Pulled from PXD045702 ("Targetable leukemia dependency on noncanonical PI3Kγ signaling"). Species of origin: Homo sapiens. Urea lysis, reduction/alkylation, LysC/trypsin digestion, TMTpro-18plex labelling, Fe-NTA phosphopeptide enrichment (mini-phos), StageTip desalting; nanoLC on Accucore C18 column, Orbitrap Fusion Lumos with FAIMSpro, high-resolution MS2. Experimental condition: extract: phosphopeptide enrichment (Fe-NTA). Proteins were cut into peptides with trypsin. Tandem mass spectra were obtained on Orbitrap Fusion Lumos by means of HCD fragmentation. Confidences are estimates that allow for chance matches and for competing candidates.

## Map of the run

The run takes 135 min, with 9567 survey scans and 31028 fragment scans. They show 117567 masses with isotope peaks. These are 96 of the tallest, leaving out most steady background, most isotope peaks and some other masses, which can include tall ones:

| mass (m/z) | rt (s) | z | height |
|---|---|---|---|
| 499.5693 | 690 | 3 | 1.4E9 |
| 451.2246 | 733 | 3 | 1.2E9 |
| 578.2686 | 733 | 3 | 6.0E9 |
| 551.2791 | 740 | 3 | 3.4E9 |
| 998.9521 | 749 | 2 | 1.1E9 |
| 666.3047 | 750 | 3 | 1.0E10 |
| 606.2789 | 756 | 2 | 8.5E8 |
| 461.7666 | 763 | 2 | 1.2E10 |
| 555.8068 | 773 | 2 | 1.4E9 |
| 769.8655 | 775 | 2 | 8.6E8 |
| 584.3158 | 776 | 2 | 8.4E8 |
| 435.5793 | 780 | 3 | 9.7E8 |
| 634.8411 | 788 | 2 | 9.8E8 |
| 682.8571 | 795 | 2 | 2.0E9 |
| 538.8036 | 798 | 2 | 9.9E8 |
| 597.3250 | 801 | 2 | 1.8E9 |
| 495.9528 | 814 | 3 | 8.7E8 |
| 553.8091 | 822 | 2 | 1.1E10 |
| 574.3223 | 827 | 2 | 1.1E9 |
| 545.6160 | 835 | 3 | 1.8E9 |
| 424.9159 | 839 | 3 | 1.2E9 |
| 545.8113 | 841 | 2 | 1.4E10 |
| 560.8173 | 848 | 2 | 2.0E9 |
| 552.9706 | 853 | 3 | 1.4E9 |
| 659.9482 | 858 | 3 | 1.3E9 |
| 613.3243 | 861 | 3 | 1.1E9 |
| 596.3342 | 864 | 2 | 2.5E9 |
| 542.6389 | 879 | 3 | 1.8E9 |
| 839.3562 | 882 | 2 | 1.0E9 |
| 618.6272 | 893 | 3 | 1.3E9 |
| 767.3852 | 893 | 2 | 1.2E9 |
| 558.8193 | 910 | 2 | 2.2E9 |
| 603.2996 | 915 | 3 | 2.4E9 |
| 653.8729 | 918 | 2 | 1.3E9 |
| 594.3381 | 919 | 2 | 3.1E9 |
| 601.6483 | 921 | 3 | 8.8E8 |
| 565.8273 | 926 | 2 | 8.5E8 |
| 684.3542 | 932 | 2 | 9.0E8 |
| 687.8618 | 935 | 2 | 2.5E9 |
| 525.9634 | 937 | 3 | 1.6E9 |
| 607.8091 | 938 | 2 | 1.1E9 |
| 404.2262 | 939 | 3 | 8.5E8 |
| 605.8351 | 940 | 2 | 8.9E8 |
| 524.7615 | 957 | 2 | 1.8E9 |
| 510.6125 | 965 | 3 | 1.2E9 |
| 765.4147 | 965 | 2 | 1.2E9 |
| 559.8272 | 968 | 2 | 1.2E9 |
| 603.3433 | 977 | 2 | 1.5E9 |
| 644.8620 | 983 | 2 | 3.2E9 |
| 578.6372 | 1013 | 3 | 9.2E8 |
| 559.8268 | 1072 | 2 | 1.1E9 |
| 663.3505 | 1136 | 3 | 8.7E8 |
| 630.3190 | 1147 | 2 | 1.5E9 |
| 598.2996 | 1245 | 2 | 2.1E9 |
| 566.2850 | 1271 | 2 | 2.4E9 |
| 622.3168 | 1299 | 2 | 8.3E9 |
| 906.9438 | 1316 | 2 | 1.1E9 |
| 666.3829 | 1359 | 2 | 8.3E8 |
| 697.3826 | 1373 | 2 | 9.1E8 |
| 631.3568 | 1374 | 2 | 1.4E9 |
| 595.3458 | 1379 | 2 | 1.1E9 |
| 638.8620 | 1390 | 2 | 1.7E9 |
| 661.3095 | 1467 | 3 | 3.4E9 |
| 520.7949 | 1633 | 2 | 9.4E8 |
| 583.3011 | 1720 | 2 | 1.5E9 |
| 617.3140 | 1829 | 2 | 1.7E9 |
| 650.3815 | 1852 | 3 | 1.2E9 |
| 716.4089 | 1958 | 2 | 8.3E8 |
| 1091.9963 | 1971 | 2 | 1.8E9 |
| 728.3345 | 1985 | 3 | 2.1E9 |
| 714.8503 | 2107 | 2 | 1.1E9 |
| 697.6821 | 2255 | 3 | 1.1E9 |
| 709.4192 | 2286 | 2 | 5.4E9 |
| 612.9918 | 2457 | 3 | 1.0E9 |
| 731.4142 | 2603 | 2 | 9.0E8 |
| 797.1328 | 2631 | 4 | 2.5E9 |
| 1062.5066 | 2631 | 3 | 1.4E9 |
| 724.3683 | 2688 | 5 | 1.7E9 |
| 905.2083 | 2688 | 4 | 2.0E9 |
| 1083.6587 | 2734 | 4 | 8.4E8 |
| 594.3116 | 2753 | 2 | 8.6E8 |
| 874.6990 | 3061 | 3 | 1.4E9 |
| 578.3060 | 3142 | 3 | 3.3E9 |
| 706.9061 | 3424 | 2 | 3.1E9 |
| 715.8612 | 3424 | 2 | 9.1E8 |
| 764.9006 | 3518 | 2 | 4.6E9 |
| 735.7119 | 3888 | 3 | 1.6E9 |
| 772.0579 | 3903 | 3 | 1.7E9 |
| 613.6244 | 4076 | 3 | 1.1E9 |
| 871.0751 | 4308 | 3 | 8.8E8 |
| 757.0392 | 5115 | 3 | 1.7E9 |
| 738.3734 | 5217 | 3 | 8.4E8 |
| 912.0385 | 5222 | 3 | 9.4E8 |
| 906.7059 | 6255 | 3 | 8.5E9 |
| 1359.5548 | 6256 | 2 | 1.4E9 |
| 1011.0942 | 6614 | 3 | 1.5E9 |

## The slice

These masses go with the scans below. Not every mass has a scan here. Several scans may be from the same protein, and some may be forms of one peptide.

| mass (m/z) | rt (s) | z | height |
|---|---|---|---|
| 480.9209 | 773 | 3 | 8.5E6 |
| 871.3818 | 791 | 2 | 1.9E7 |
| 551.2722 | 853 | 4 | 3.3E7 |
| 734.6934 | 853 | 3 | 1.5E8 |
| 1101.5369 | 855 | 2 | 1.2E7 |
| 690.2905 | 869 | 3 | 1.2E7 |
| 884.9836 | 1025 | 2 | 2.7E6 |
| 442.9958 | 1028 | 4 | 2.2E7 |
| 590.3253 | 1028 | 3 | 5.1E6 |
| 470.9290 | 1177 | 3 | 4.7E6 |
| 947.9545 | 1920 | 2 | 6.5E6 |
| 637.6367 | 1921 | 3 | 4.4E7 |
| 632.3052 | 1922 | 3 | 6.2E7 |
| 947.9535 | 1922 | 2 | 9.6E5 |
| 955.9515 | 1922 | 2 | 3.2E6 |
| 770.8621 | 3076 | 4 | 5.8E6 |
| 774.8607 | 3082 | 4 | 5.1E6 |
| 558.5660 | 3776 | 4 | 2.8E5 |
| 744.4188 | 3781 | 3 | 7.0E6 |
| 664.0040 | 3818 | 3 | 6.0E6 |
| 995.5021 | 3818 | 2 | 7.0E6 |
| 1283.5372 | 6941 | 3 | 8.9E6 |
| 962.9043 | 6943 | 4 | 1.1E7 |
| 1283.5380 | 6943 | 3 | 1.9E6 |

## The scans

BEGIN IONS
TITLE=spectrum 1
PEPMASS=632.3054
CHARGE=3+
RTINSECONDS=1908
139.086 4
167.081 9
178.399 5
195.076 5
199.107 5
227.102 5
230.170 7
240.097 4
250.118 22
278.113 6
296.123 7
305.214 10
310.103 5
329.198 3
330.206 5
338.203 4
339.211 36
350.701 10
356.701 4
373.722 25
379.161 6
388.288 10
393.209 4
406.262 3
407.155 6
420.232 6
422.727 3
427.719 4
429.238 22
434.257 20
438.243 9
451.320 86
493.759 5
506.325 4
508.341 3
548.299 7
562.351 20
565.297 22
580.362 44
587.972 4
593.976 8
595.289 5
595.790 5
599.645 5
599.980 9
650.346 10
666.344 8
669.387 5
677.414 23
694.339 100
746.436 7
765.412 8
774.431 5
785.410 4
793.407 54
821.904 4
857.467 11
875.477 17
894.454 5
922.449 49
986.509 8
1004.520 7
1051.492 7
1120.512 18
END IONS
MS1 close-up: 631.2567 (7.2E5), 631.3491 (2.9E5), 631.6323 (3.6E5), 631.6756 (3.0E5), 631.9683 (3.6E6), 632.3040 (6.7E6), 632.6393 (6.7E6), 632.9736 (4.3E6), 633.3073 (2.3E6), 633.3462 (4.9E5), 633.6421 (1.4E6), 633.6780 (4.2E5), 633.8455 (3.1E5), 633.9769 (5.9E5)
Rank 1: [TMTpro]-EMEVEES[Phospho]PEK[TMTpro] (99%)
From: Formin-binding protein 4 (FNBP4, Q8N3X1)
Labelled peaks:
| m/z | ion |
|---|---|
| 199.11 | internal-PE-CO |
| 227.10 | internal-PE |
| 305.21 | whole tag |
| 330.21 | y3-H2O++ |
| 339.21 | y3++ |
| 373.72 | y4-H3PO4++ |
| 406.26 | a1 |
| 434.26 | b1 |
| 438.24 | y5-H3PO4++ |
| 451.32 | y1 |
| 562.35 | y2-H2O |
| 565.30 | b2 |
| 580.36 | y2 |
| 599.65 | precursor-H3PO4+++ |
| 599.98 | precursor-H3PO4+++ isotope |
| 666.34 | a3 |
| 677.41 | y3 |
| 694.34 | b3 |
| 746.44 | y4-H3PO4 |
| 765.41 | a4 |
| 793.41 | b4 |
| 875.48 | y5-H3PO4 |
| 894.45 | a5 |
| 922.45 | b5 |
| 1004.52 | y6-H3PO4 |
| 1051.49 | b6 |
| 1120.51 | b7-H3PO4 |

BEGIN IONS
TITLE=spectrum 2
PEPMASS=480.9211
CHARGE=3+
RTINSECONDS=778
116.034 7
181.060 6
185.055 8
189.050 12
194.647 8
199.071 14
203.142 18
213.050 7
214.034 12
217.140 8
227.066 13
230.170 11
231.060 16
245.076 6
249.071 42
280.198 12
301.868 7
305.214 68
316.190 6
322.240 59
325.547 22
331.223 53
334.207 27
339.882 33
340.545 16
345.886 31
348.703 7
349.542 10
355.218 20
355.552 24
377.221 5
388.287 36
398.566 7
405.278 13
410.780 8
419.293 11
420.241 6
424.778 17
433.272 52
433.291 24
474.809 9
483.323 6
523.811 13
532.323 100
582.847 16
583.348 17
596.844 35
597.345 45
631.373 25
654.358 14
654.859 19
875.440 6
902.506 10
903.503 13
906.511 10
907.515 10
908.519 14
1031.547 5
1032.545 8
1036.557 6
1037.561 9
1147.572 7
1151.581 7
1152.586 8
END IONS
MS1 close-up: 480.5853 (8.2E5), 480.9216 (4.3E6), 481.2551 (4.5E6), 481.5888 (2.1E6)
Rank 1: [TMTpro]-QK[TMTpro]T[Dehydrated]DEDD (90%)
From: Prothymosin alpha (PTMA, P06454)
Labelled peaks:
| m/z | ion |
|---|---|
| 116.03 | y1-H2O |
| 231.06 | y2-H2O |
| 249.07 | y2 |
| 305.21 | whole tag |
| 405.28 | a1 |
| 424.78 | b2-NH3++ |
| 433.27 | b1 |
| 433.29 | b2++ |
| 474.81 | b3++ |
| 523.81 | b4-NH3++ |
| 532.32 | b4++ |
| 596.84 | b5++ |
| 597.35 | b5++ isotope |
| 631.37 | internal-K[TMTpro]T[Dehydrated]D |
| 654.36 | b6++ |
| 654.86 | b6++ isotope |

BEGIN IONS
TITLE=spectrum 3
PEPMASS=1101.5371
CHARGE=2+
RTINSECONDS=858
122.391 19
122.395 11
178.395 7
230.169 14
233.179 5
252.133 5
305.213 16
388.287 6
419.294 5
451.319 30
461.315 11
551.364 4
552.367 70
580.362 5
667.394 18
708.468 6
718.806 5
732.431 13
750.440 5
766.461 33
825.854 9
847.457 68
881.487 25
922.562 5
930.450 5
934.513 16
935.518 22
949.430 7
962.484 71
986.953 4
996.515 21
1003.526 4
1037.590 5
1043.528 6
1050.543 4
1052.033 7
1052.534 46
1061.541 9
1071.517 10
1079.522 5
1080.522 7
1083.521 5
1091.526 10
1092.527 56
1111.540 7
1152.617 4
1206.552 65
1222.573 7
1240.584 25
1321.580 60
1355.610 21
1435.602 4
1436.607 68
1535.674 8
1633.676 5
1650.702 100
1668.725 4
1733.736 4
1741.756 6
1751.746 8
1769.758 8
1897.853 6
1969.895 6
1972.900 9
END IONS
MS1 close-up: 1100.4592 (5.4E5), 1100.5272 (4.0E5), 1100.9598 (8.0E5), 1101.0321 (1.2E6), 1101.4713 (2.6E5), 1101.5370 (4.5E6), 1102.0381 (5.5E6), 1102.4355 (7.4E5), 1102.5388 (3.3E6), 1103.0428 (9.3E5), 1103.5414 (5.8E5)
Rank 1: [TMTpro]-RAAEDDEDDDVDTK[TMTpro] (99%)
From: Prothymosin alpha (PTMA, P06454)
Labelled peaks:
| m/z | ion |
|---|---|
| 305.21 | whole tag |
| 451.32 | y1 |
| 461.32 | b1 |
| 552.37 | y2 |
| 667.39 | y3 |
| 718.81 | b10++ |
| 732.43 | b4 |
| 766.46 | y4 |
| 825.85 | b12++ |
| 847.46 | b5 |
| 881.49 | y5 |
| 962.48 | b6 |
| 996.52 | y6 |
| 1091.53 | b7 |
| 1092.53 | precursor-H2O++ |
| 1111.54 | y7 |
| 1206.55 | b8 |
| 1222.57 | y8-H2O |
| 1240.58 | y8 |
| 1321.58 | b9 |
| 1355.61 | y9 |
| 1436.61 | b10 |
| 1535.67 | b11 |
| 1633.68 | b12-NH3 |
| 1650.70 | b12 |
| 1733.74 | b13-H2O |
| 1741.76 | y13 |
| 1751.75 | b13 |

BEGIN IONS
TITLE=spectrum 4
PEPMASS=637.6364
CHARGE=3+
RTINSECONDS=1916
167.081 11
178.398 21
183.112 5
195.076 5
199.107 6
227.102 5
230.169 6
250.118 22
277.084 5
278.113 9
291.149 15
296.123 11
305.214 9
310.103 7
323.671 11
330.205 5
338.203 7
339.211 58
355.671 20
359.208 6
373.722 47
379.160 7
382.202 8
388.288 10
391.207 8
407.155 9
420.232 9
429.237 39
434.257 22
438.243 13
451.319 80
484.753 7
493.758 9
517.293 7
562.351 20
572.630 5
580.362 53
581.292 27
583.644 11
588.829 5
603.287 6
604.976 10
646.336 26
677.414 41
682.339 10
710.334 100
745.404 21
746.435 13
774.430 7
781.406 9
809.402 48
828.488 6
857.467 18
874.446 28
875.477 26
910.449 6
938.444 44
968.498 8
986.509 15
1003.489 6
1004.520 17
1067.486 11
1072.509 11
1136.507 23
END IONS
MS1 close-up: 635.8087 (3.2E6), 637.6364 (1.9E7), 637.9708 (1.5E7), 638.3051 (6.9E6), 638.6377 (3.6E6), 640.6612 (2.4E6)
Compared with scan 1, the neutral mass is about 15.99 Da heavier. Shared peaks include that scan's b1, y1, y2, y3 and y3++. Shifted by that mass: that scan's b2 to 581.29, b3 to 710.33, b4 to 809.40, b5 to 938.44, b6 to 1067.49.
Rank 1: [TMTpro]-EM[Oxidation]EVEES[Phospho]PEK[TMTpro] (99%)
From: Formin-binding protein 4 (FNBP4, Q8N3X1)
Labelled peaks:
| m/z | ion |
|---|---|
| 199.11 | internal-PE-CO |
| 227.10 | internal-PE |
| 277.08 | internal-M[Oxidation]E |
| 305.21 | whole tag |
| 330.21 | y3-H2O++ |
| 339.21 | y3++ |
| 373.72 | y4-H3PO4++ |
| 434.26 | b1 |
| 438.24 | y5-H3PO4++ |
| 451.32 | y1 |
| 517.29 | b2-CH4SO |
| 562.35 | y2-H2O |
| 580.36 | y2 |
| 581.29 | b2 |
| 604.98 | precursor-H3PO4+++ |
| 646.34 | b3-CH4SO |
| 677.41 | y3 |
| 682.34 | a3 |
| 710.33 | b3 |
| 745.40 | b4-CH4SO |
| 746.44 | y4-H3PO4 |
| 781.41 | a4 |
| 809.40 | b4 |
| 874.45 | b5-CH4SO |
| 875.48 | y5-H3PO4 |
| 910.45 | a5 |
| 938.44 | b5 |
| 1003.49 | b6-CH4SO |
| 1004.52 | y6-H3PO4 |
| 1067.49 | b6 |
| 1136.51 | b7-H3PO4 |

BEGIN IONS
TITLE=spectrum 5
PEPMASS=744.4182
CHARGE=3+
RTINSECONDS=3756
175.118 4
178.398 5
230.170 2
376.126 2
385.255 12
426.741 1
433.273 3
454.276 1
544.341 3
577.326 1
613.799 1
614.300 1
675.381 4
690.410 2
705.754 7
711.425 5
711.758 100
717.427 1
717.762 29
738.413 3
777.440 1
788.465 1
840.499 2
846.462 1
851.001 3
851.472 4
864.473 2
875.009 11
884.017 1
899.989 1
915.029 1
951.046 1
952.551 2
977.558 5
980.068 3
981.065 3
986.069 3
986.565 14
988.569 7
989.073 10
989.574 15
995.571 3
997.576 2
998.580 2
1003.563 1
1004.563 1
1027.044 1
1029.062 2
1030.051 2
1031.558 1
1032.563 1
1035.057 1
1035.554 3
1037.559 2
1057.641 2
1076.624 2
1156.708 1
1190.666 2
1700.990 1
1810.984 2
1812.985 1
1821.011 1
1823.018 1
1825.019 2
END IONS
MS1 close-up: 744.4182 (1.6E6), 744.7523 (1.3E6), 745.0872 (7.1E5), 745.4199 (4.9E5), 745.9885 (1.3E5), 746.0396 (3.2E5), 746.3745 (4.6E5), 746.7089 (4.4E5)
Rank 1: [TMTpro]-QSGLSSLVNGK[TMTpro]S[Phospho]PIR (99%)
From: E3 ubiquitin-protein ligase TRIM33 (TRIM33, Q9UPN9)
Labelled peaks:
| m/z | ion |
|---|---|
| 175.12 | y1 |
| 385.26 | y3 |
| 433.27 | b1 |
| 454.28 | y4-H3PO4 |
| 577.33 | b3 |
| 675.38 | y9-H2O++ |
| 690.41 | b4 |
| 711.76 | precursor-H3PO4+++ |
| 738.41 | precursor-H2O+++ |
| 777.44 | b5 |
| 840.50 | b11++ |
| 846.46 | b6-H2O |
| 851.00 | y14-H3PO4++ |
| 864.47 | b6 |
| 875.01 | b12-H3PO4++ |
| 899.99 | y14++ |
| 977.56 | b7 |
| 1029.06 | b14++ |
| 1057.64 | y7-H3PO4 |
| 1076.62 | b8 |
| 1156.71 | y8-H3PO4 |
| 1190.67 | b9 |
| 1700.99 | y14-H3PO4 |

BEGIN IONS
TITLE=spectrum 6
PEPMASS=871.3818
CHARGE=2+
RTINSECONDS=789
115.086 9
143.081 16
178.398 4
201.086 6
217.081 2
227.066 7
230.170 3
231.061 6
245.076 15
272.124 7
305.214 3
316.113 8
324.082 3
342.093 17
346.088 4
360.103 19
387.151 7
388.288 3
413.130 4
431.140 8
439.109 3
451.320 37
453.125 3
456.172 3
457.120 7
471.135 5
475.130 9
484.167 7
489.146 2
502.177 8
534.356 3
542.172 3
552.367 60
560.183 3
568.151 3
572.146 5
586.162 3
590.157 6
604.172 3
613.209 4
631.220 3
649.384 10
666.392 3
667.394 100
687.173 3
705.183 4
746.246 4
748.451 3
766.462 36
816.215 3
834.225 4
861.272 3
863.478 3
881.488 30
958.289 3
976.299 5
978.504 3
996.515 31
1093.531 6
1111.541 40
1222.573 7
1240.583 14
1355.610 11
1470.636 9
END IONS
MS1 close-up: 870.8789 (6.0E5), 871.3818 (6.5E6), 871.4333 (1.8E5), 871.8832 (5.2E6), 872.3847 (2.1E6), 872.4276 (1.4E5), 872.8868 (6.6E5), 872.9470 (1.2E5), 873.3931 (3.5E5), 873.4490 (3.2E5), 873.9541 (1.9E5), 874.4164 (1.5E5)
Compared with scan 3, the neutral mass is about 460.31 Da lighter. Shared peaks include scan 3's y2, y3, y4, y5, y6, y7, y8 and y9. Shifted by that mass: scan 3's b4 to 272.12 (b3 here), b5 to 387.15 (b4 here), b6 to 502.18 (b5 here), b7 to 631.22 (b6 here), b8 to 746.25 (b7 here).
Rank 1: AAEDDEDDDVDTK[TMTpro] (99%)
From: Prothymosin alpha (PTMA, P06454)
Labelled peaks:
| m/z | ion |
|---|---|
| 115.09 | a2 |
| 143.08 | b2 |
| 201.09 | internal-AE |
| 217.08 | internal-DT |
| 227.07 | internal-ED-H2O |
| 231.06 | internal-DD |
| 245.08 | internal-ED |
| 272.12 | b3 |
| 305.21 | whole tag |
| 316.11 | internal-AED |
| 342.09 | internal-EDD-H2O |
| 346.09 | internal-DDD |
| 360.10 | internal-EDD |
| 387.15 | b4 |
| 431.14 | internal-AEDD |
| 451.32 | y1 |
| 475.13 | internal-DDED |
| 484.17 | b5-H2O |
| 489.15 | internal-EDDE |
| 502.18 | b5 |
| 534.36 | y2-H2O |
| 552.37 | y2 |
| 613.21 | b6-H2O |
| 631.22 | b6 |
| 649.38 | y3-H2O |
| 667.39 | y3 |
| 746.25 | b7 |
| 748.45 | y4-H2O |
| 766.46 | y4 |
| 861.27 | b8 |
| 863.48 | y5-H2O |
| 881.49 | y5 |
| 958.29 | b9-H2O |
| 976.30 | b9 |
| 978.50 | y6-H2O |
| 996.52 | y6 |
| 1093.53 | y7-H2O |
| 1111.54 | y7 |
| 1222.57 | y8-H2O |
| 1240.58 | y8 |
| 1355.61 | y9 |
| 1470.64 | y10 |

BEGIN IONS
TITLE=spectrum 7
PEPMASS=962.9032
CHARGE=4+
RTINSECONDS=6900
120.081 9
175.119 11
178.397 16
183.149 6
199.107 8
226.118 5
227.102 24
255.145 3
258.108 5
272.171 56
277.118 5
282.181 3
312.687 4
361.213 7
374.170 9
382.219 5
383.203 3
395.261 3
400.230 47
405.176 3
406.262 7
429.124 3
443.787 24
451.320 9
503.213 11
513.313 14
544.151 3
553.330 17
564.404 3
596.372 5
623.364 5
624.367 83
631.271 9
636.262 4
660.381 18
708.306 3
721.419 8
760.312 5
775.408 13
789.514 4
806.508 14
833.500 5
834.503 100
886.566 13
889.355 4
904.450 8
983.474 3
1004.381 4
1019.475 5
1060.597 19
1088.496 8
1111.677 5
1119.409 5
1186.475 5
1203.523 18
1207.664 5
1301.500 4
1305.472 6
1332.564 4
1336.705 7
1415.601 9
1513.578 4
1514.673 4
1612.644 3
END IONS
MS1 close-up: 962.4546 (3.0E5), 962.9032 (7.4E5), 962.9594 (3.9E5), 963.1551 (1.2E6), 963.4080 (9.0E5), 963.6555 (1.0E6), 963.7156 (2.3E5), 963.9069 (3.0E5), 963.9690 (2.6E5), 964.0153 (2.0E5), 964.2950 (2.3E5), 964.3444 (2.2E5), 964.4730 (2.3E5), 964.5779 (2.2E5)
Rank 1: [TMTpro]-TFAPLPEFEQEEDDGEVT[Phospho]EDS[Phospho]DEDFIQPR (99%)
From: E3 ubiquitin-protein ligase TRIM33 (TRIM33, Q9UPN9)
Labelled peaks:
| m/z | ion |
|---|---|
| 120.08 | imm. F |
| 175.12 | y1 |
| 199.11 | internal-PE-CO |
| 226.12 | internal-QP |
| 227.10 | internal-PE |
| 255.15 | y2-NH3 |
| 258.11 | internal-EQ |
| 272.17 | y2 |
| 277.12 | internal-EF |
| 282.18 | internal-APL |
| 374.17 | internal-PEF |
| 382.22 | y3-H2O |
| 383.20 | y3-NH3 |
| 400.23 | y3 |
| 405.18 | internal-FEQ |
| 406.26 | b1 |
| 503.21 | internal-PEFE |
| 513.31 | y4 |
| 553.33 | b2 |
| 596.37 | a3 |
| 624.37 | b3 |
| 631.27 | internal-PEFEQ |
| 660.38 | y5 |
| 721.42 | b4 |
| 760.31 | internal-PEFEQE |
| 775.41 | y6 |
| 806.51 | a5 |
| 834.50 | b5 |
| 904.45 | y7 |
| 1019.48 | y8 |
| 1060.60 | b7 |
| 1088.50 | y9-H3PO4 |
| 1186.48 | y9 |
| 1203.52 | y10-H3PO4 |
| 1207.66 | b8 |
| 1301.50 | y10 |
| 1332.56 | y11-H3PO4 |
| 1336.71 | b9 |
| 1513.58 | y12-H3PO4 |
| 1612.64 | y13-H3PO4 |

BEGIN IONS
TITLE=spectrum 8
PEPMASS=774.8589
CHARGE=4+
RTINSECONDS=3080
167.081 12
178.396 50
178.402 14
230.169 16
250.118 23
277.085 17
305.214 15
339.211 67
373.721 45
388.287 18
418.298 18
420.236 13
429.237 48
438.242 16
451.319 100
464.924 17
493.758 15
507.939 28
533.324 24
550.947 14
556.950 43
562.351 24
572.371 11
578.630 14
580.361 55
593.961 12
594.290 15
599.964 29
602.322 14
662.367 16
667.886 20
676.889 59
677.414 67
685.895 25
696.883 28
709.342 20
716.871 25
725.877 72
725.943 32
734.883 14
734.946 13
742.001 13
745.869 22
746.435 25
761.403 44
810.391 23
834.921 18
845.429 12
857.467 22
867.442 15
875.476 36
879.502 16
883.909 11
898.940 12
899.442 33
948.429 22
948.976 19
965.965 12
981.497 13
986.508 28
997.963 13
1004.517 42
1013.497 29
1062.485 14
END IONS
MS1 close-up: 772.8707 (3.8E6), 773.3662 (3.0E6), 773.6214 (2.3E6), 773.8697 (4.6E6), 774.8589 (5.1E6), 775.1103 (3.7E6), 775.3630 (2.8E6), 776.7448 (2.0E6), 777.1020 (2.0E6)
Relative to scan 4, this peptide measures about 1185.52 Da heavier. Shared peaks include that scan's y1, y2, y3 and y3++.
Rank 1: [TMTpro]-IDENS[Phospho]DK[TMTpro]EM[Oxidation]EVEES[Phospho]PEK[TMTpro] (99%)
From: Formin-binding protein 4 (FNBP4, Q8N3X1)
Labelled peaks:
| m/z | ion |
|---|---|
| 277.09 | internal-EM[Oxidation] |
| 305.21 | whole tag |
| 339.21 | y3++ |
| 373.72 | y4-H3PO4++ |
| 418.30 | b1 |
| 438.24 | y5-H3PO4++ |
| 451.32 | y1 |
| 533.32 | b2 |
| 562.35 | y2-H2O |
| 580.36 | y2 |
| 662.37 | b3 |
| 677.41 | y3 |
| 696.88 | b7-H3PO4++ |
| 745.87 | b7++ |
| 746.44 | y4-H3PO4 |
| 761.40 | b8-H3PO4++ |
| 810.39 | b8++ |
| 834.92 | b9-H3PO4++ |
| 845.43 | b5-H3PO4 |
| 875.48 | y5-H3PO4 |
| 883.91 | b9++ |
| 899.44 | b10-H3PO4++ |
| 948.43 | b10++ |
| 948.98 | b11-H3PO4++ |
| 997.96 | b11++ |
| 1004.52 | y6-H3PO4 |
| 1013.50 | b12-H3PO4++ |
| 1062.49 | b12++ |

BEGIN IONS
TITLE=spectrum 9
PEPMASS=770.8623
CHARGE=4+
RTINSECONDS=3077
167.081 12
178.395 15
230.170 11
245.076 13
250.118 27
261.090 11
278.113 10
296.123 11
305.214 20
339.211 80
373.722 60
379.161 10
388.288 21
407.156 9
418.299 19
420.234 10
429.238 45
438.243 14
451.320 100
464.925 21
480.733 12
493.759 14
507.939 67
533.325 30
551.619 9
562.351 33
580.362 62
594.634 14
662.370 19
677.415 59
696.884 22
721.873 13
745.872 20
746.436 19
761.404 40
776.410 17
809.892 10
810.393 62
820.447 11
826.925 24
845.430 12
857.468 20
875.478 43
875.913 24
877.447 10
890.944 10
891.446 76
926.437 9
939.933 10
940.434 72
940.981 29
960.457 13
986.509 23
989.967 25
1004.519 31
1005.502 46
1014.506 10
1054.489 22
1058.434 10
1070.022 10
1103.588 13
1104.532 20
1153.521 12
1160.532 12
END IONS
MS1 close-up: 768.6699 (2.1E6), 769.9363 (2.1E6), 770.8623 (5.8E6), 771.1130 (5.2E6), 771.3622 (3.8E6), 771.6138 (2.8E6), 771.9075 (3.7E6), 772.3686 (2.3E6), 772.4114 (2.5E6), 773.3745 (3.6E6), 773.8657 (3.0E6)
Against scan 8, this peptide measures about 15.99 Da lighter. Shared peaks include that scan's b2, b3, b7++, b8++, y1, y2, y3 and y3++. Shifted by that mass, divided by the ion's charge: scan 8's b9++ to 875.91, b10++ to 940.43, b11++ to 989.97, b12++ to 1054.49.
Rank 1: [TMTpro]-IDENS[Phospho]DK[TMTpro]EMEVEES[Phospho]PEK[TMTpro] (99%)
From: Formin-binding protein 4 (FNBP4, Q8N3X1)
Labelled peaks:
| m/z | ion |
|---|---|
| 245.08 | internal-DE |
| 261.09 | internal-EM |
| 305.21 | whole tag |
| 339.21 | y3++ |
| 373.72 | y4-H3PO4++ |
| 418.30 | b1 |
| 438.24 | y5-H3PO4++ |
| 451.32 | y1 |
| 533.33 | b2 |
| 562.35 | y2-H2O |
| 580.36 | y2 |
| 662.37 | b3 |
| 677.42 | y3 |
| 696.88 | b7-H3PO4++ |
| 745.87 | b7++ |
| 746.44 | y4-H3PO4 |
| 761.40 | b8-H3PO4++ |
| 776.41 | b4 |
| 810.39 | b8++ |
| 826.93 | b9-H3PO4++ |
| 845.43 | b5-H3PO4 |
| 875.48 | y5-H3PO4 |
| 875.91 | b9++ |
| 891.45 | b10-H3PO4++ |
| 940.43 | b10++ |
| 940.98 | b11-H3PO4++ |
| 960.46 | b6-H3PO4 |
| 989.97 | b11++ |
| 1004.52 | y6-H3PO4 |
| 1005.50 | b12-H3PO4++ |
| 1054.49 | b12++ |
| 1058.43 | b6 |
| 1070.02 | b13-H3PO4++ |
| 1103.59 | y7-H3PO4 |
| 1153.52 | b14-H3PO4++ |

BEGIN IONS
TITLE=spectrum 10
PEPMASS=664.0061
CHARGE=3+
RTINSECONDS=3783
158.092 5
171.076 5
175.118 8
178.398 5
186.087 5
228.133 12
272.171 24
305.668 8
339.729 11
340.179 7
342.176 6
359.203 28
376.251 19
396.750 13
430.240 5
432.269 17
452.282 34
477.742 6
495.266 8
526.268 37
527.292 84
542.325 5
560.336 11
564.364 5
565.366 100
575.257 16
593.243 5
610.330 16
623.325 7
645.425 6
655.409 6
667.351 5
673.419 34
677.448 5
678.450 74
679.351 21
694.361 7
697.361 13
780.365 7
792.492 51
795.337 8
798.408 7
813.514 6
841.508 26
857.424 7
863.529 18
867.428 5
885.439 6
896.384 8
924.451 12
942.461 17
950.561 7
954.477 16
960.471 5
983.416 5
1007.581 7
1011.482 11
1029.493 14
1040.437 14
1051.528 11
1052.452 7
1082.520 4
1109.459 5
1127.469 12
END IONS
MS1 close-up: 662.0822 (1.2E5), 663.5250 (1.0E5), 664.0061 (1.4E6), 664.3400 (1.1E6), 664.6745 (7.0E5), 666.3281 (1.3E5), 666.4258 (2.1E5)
Rank 1: [TMTpro]-APSLPAPPYAGAPGS[Phospho]PR (99%)
From: Ankyrin repeat domain-containing protein 34A (ANKRD34A, Q69YU3)
Labelled peaks:
| m/z | ion |
|---|---|
| 158.09 | y1-NH3 |
| 175.12 | y1 |
| 272.17 | y2 |
| 376.25 | b1 |
| 477.74 | y10-H3PO4++ |
| 495.27 | y5-H3PO4 |
| 526.27 | y11-H3PO4++ |
| 542.33 | b3-H2O |
| 560.34 | b3 |
| 575.26 | y11++ |
| 593.24 | y5 |
| 623.33 | y7-H3PO4 |
| 645.43 | a4 |
| 655.41 | b4-H2O |
| 673.42 | b4 |
| 694.36 | y8-H3PO4 |
| 813.51 | a6 |
| 841.51 | b6 |
| 857.42 | y9-H3PO4 |
| 954.48 | y10-H3PO4 |
| 1051.53 | y11-H3PO4 |
| 1052.45 | y10 |

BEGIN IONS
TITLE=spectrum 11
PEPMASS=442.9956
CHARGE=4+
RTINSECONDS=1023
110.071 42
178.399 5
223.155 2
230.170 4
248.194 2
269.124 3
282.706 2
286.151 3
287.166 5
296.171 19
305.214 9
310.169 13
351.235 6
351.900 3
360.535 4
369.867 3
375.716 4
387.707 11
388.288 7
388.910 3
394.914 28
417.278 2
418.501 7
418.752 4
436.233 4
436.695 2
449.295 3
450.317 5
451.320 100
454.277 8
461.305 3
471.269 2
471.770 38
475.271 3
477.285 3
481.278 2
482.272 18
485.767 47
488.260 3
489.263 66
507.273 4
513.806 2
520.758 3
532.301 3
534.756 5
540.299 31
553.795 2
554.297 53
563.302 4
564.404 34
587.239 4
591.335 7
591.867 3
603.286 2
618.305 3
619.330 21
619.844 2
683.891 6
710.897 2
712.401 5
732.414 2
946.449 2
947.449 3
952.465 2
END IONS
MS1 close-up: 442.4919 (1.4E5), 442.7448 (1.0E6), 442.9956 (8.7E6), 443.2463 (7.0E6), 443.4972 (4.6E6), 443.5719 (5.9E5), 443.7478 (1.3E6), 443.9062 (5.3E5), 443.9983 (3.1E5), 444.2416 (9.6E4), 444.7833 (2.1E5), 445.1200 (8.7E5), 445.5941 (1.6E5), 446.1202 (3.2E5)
Rank 1: [TMTpro]-S[Phospho]DERPVHIK[TMTpro] (99%)
From: E3 ubiquitin-protein ligase TRIM33 (TRIM33, Q9UPN9)
Labelled peaks:
| m/z | ion |
|---|---|
| 110.07 | imm. H |
| 282.71 | y2++ |
| 286.15 | internal-ER |
| 305.21 | whole tag |
| 351.24 | y3++ |
| 351.90 | y6+++ |
| 387.71 | b4-H3PO4++ |
| 394.91 | y7+++ |
| 418.50 | precursor-H3PO4++++ |
| 418.75 | precursor-H3PO4++++ isotope |
| 436.23 | b5-H3PO4++ |
| 436.70 | b4++ |
| 449.30 | y5++ |
| 451.32 | y1 |
| 482.27 | internal-ERPV |
| 485.77 | b6-H3PO4++ |
| 489.26 | b2-H3PO4 |
| 534.76 | b6++ |
| 554.30 | b7-H3PO4++ |
| 564.40 | y2 |
| 587.24 | b2 |
| 591.87 | y7++ |
| 603.29 | b7++ |
| 618.31 | b3-H3PO4 |

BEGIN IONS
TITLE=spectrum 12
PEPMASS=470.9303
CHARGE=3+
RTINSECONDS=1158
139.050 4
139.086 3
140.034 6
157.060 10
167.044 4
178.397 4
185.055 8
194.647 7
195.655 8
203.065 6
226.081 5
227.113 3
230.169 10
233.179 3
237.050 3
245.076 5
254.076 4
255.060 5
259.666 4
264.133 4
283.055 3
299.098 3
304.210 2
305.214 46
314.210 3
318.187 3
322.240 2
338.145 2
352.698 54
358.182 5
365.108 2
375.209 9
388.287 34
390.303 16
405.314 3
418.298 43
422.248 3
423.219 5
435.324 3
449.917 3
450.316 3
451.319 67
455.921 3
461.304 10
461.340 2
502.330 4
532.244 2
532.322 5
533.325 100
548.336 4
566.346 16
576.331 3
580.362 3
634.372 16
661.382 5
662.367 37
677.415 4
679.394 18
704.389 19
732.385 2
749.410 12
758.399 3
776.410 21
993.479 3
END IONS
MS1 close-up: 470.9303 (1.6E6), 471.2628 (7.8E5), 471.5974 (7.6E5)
Compared with scan 9, this peptide measures about 1669.65 Da lighter. Recurring here: scan 9's b1, b2, b3, b4 and y1.
Rank 1: [TMTpro]-IDENS[Dehydrated]DK[TMTpro] (90%)
From: Formin-binding protein 4 (FNBP4, Q8N3X1)
Labelled peaks:
| m/z | ion |
|---|---|
| 157.06 | internal-S[Dehydrated]D-CO |
| 167.04 | internal-S[Dehydrated]D-H2O |
| 185.06 | internal-S[Dehydrated]D |
| 245.08 | internal-DE |
| 299.10 | internal-NS[Dehydrated]D |
| 305.21 | whole tag |
| 318.19 | y3++ |
| 375.21 | y4++ |
| 390.30 | a1 |
| 418.30 | b1 |
| 451.32 | y1 |
| 533.33 | b2 |
| 548.34 | y2-H2O |
| 566.35 | y2 |
| 634.37 | a3 |
| 662.37 | b3 |
| 732.39 | y4-NH3 |
| 749.41 | y4 |
| 758.40 | b4-H2O |
| 776.41 | b4 |
| 993.48 | y6 |

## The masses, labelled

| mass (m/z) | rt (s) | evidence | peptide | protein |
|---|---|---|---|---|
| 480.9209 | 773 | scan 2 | [TMTpro]-QK[TMTpro]T[Dehydrated]DEDD | PTMA |
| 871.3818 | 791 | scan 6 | AAEDDEDDDVDTK[TMTpro] | PTMA |
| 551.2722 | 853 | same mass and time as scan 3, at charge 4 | [TMTpro]-RAAEDDEDDDVDTK[TMTpro] | PTMA |
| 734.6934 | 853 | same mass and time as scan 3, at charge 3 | [TMTpro]-RAAEDDEDDDVDTK[TMTpro] | PTMA |
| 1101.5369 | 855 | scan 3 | [TMTpro]-RAAEDDEDDDVDTK[TMTpro] | PTMA |
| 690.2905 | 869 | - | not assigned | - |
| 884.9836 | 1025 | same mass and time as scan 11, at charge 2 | [TMTpro]-S[Phospho]DERPVHIK[TMTpro] | TRIM33 |
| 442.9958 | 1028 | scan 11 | [TMTpro]-S[Phospho]DERPVHIK[TMTpro] | TRIM33 |
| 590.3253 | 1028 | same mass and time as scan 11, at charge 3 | [TMTpro]-S[Phospho]DERPVHIK[TMTpro] | TRIM33 |
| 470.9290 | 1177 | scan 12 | [TMTpro]-IDENS[Dehydrated]DK[TMTpro] | FNBP4 |
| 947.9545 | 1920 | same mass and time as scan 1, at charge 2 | [TMTpro]-EMEVEES[Phospho]PEK[TMTpro] | FNBP4 |
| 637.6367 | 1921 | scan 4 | [TMTpro]-EM[Oxidation]EVEES[Phospho]PEK[TMTpro] | FNBP4 |
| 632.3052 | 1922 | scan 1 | [TMTpro]-EMEVEES[Phospho]PEK[TMTpro] | FNBP4 |
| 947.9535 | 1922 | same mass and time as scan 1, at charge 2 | [TMTpro]-EMEVEES[Phospho]PEK[TMTpro] | FNBP4 |
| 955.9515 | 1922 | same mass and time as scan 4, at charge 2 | [TMTpro]-EM[Oxidation]EVEES[Phospho]PEK[TMTpro] | FNBP4 |
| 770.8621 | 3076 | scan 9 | [TMTpro]-IDENS[Phospho]DK[TMTpro]EMEVEES[Phospho]PEK[TMTpro] | FNBP4 |
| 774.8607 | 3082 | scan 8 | [TMTpro]-IDENS[Phospho]DK[TMTpro]EM[Oxidation]EVEES[Phospho]PEK[TMTpro] | FNBP4 |
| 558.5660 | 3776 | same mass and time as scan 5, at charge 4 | [TMTpro]-QSGLSSLVNGK[TMTpro]S[Phospho]PIR | TRIM33 |
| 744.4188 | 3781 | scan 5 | [TMTpro]-QSGLSSLVNGK[TMTpro]S[Phospho]PIR | TRIM33 |
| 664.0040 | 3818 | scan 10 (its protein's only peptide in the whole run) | [TMTpro]-APSLPAPPYAGAPGS[Phospho]PR | ANKRD34A (rests on one peptide) |
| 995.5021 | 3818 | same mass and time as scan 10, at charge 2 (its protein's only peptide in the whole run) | [TMTpro]-APSLPAPPYAGAPGS[Phospho]PR | ANKRD34A (rests on one peptide) |
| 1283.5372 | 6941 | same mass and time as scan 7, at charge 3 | [TMTpro]-TFAPLPEFEQEEDDGEVT[Phospho]EDS[Phospho]DEDFIQPR | TRIM33 |
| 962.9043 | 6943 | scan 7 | [TMTpro]-TFAPLPEFEQEEDDGEVT[Phospho]EDS[Phospho]DEDFIQPR | TRIM33 |
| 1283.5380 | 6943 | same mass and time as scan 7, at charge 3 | [TMTpro]-TFAPLPEFEQEEDDGEVT[Phospho]EDS[Phospho]DEDFIQPR | TRIM33 |

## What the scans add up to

- Scans 1, 4, 8, 9 and 12: 3 peptides of Formin-binding protein 4 (FNBP4, Q8N3X1). These scans cover residues 495-511 of its 1017 residues.
- Scans 2, 3 and 6: 3 peptides of Prothymosin alpha (PTMA, P06454). These scans cover residues 90-103 and 105-111 of its 111 residues.
- Scans 5, 7 and 11: 3 peptides of E3 ubiquitin-protein ligase TRIM33 (TRIM33, Q9UPN9). These scans cover residues 851-865, 1085-1113 and 1119-1127 of its 1127 residues.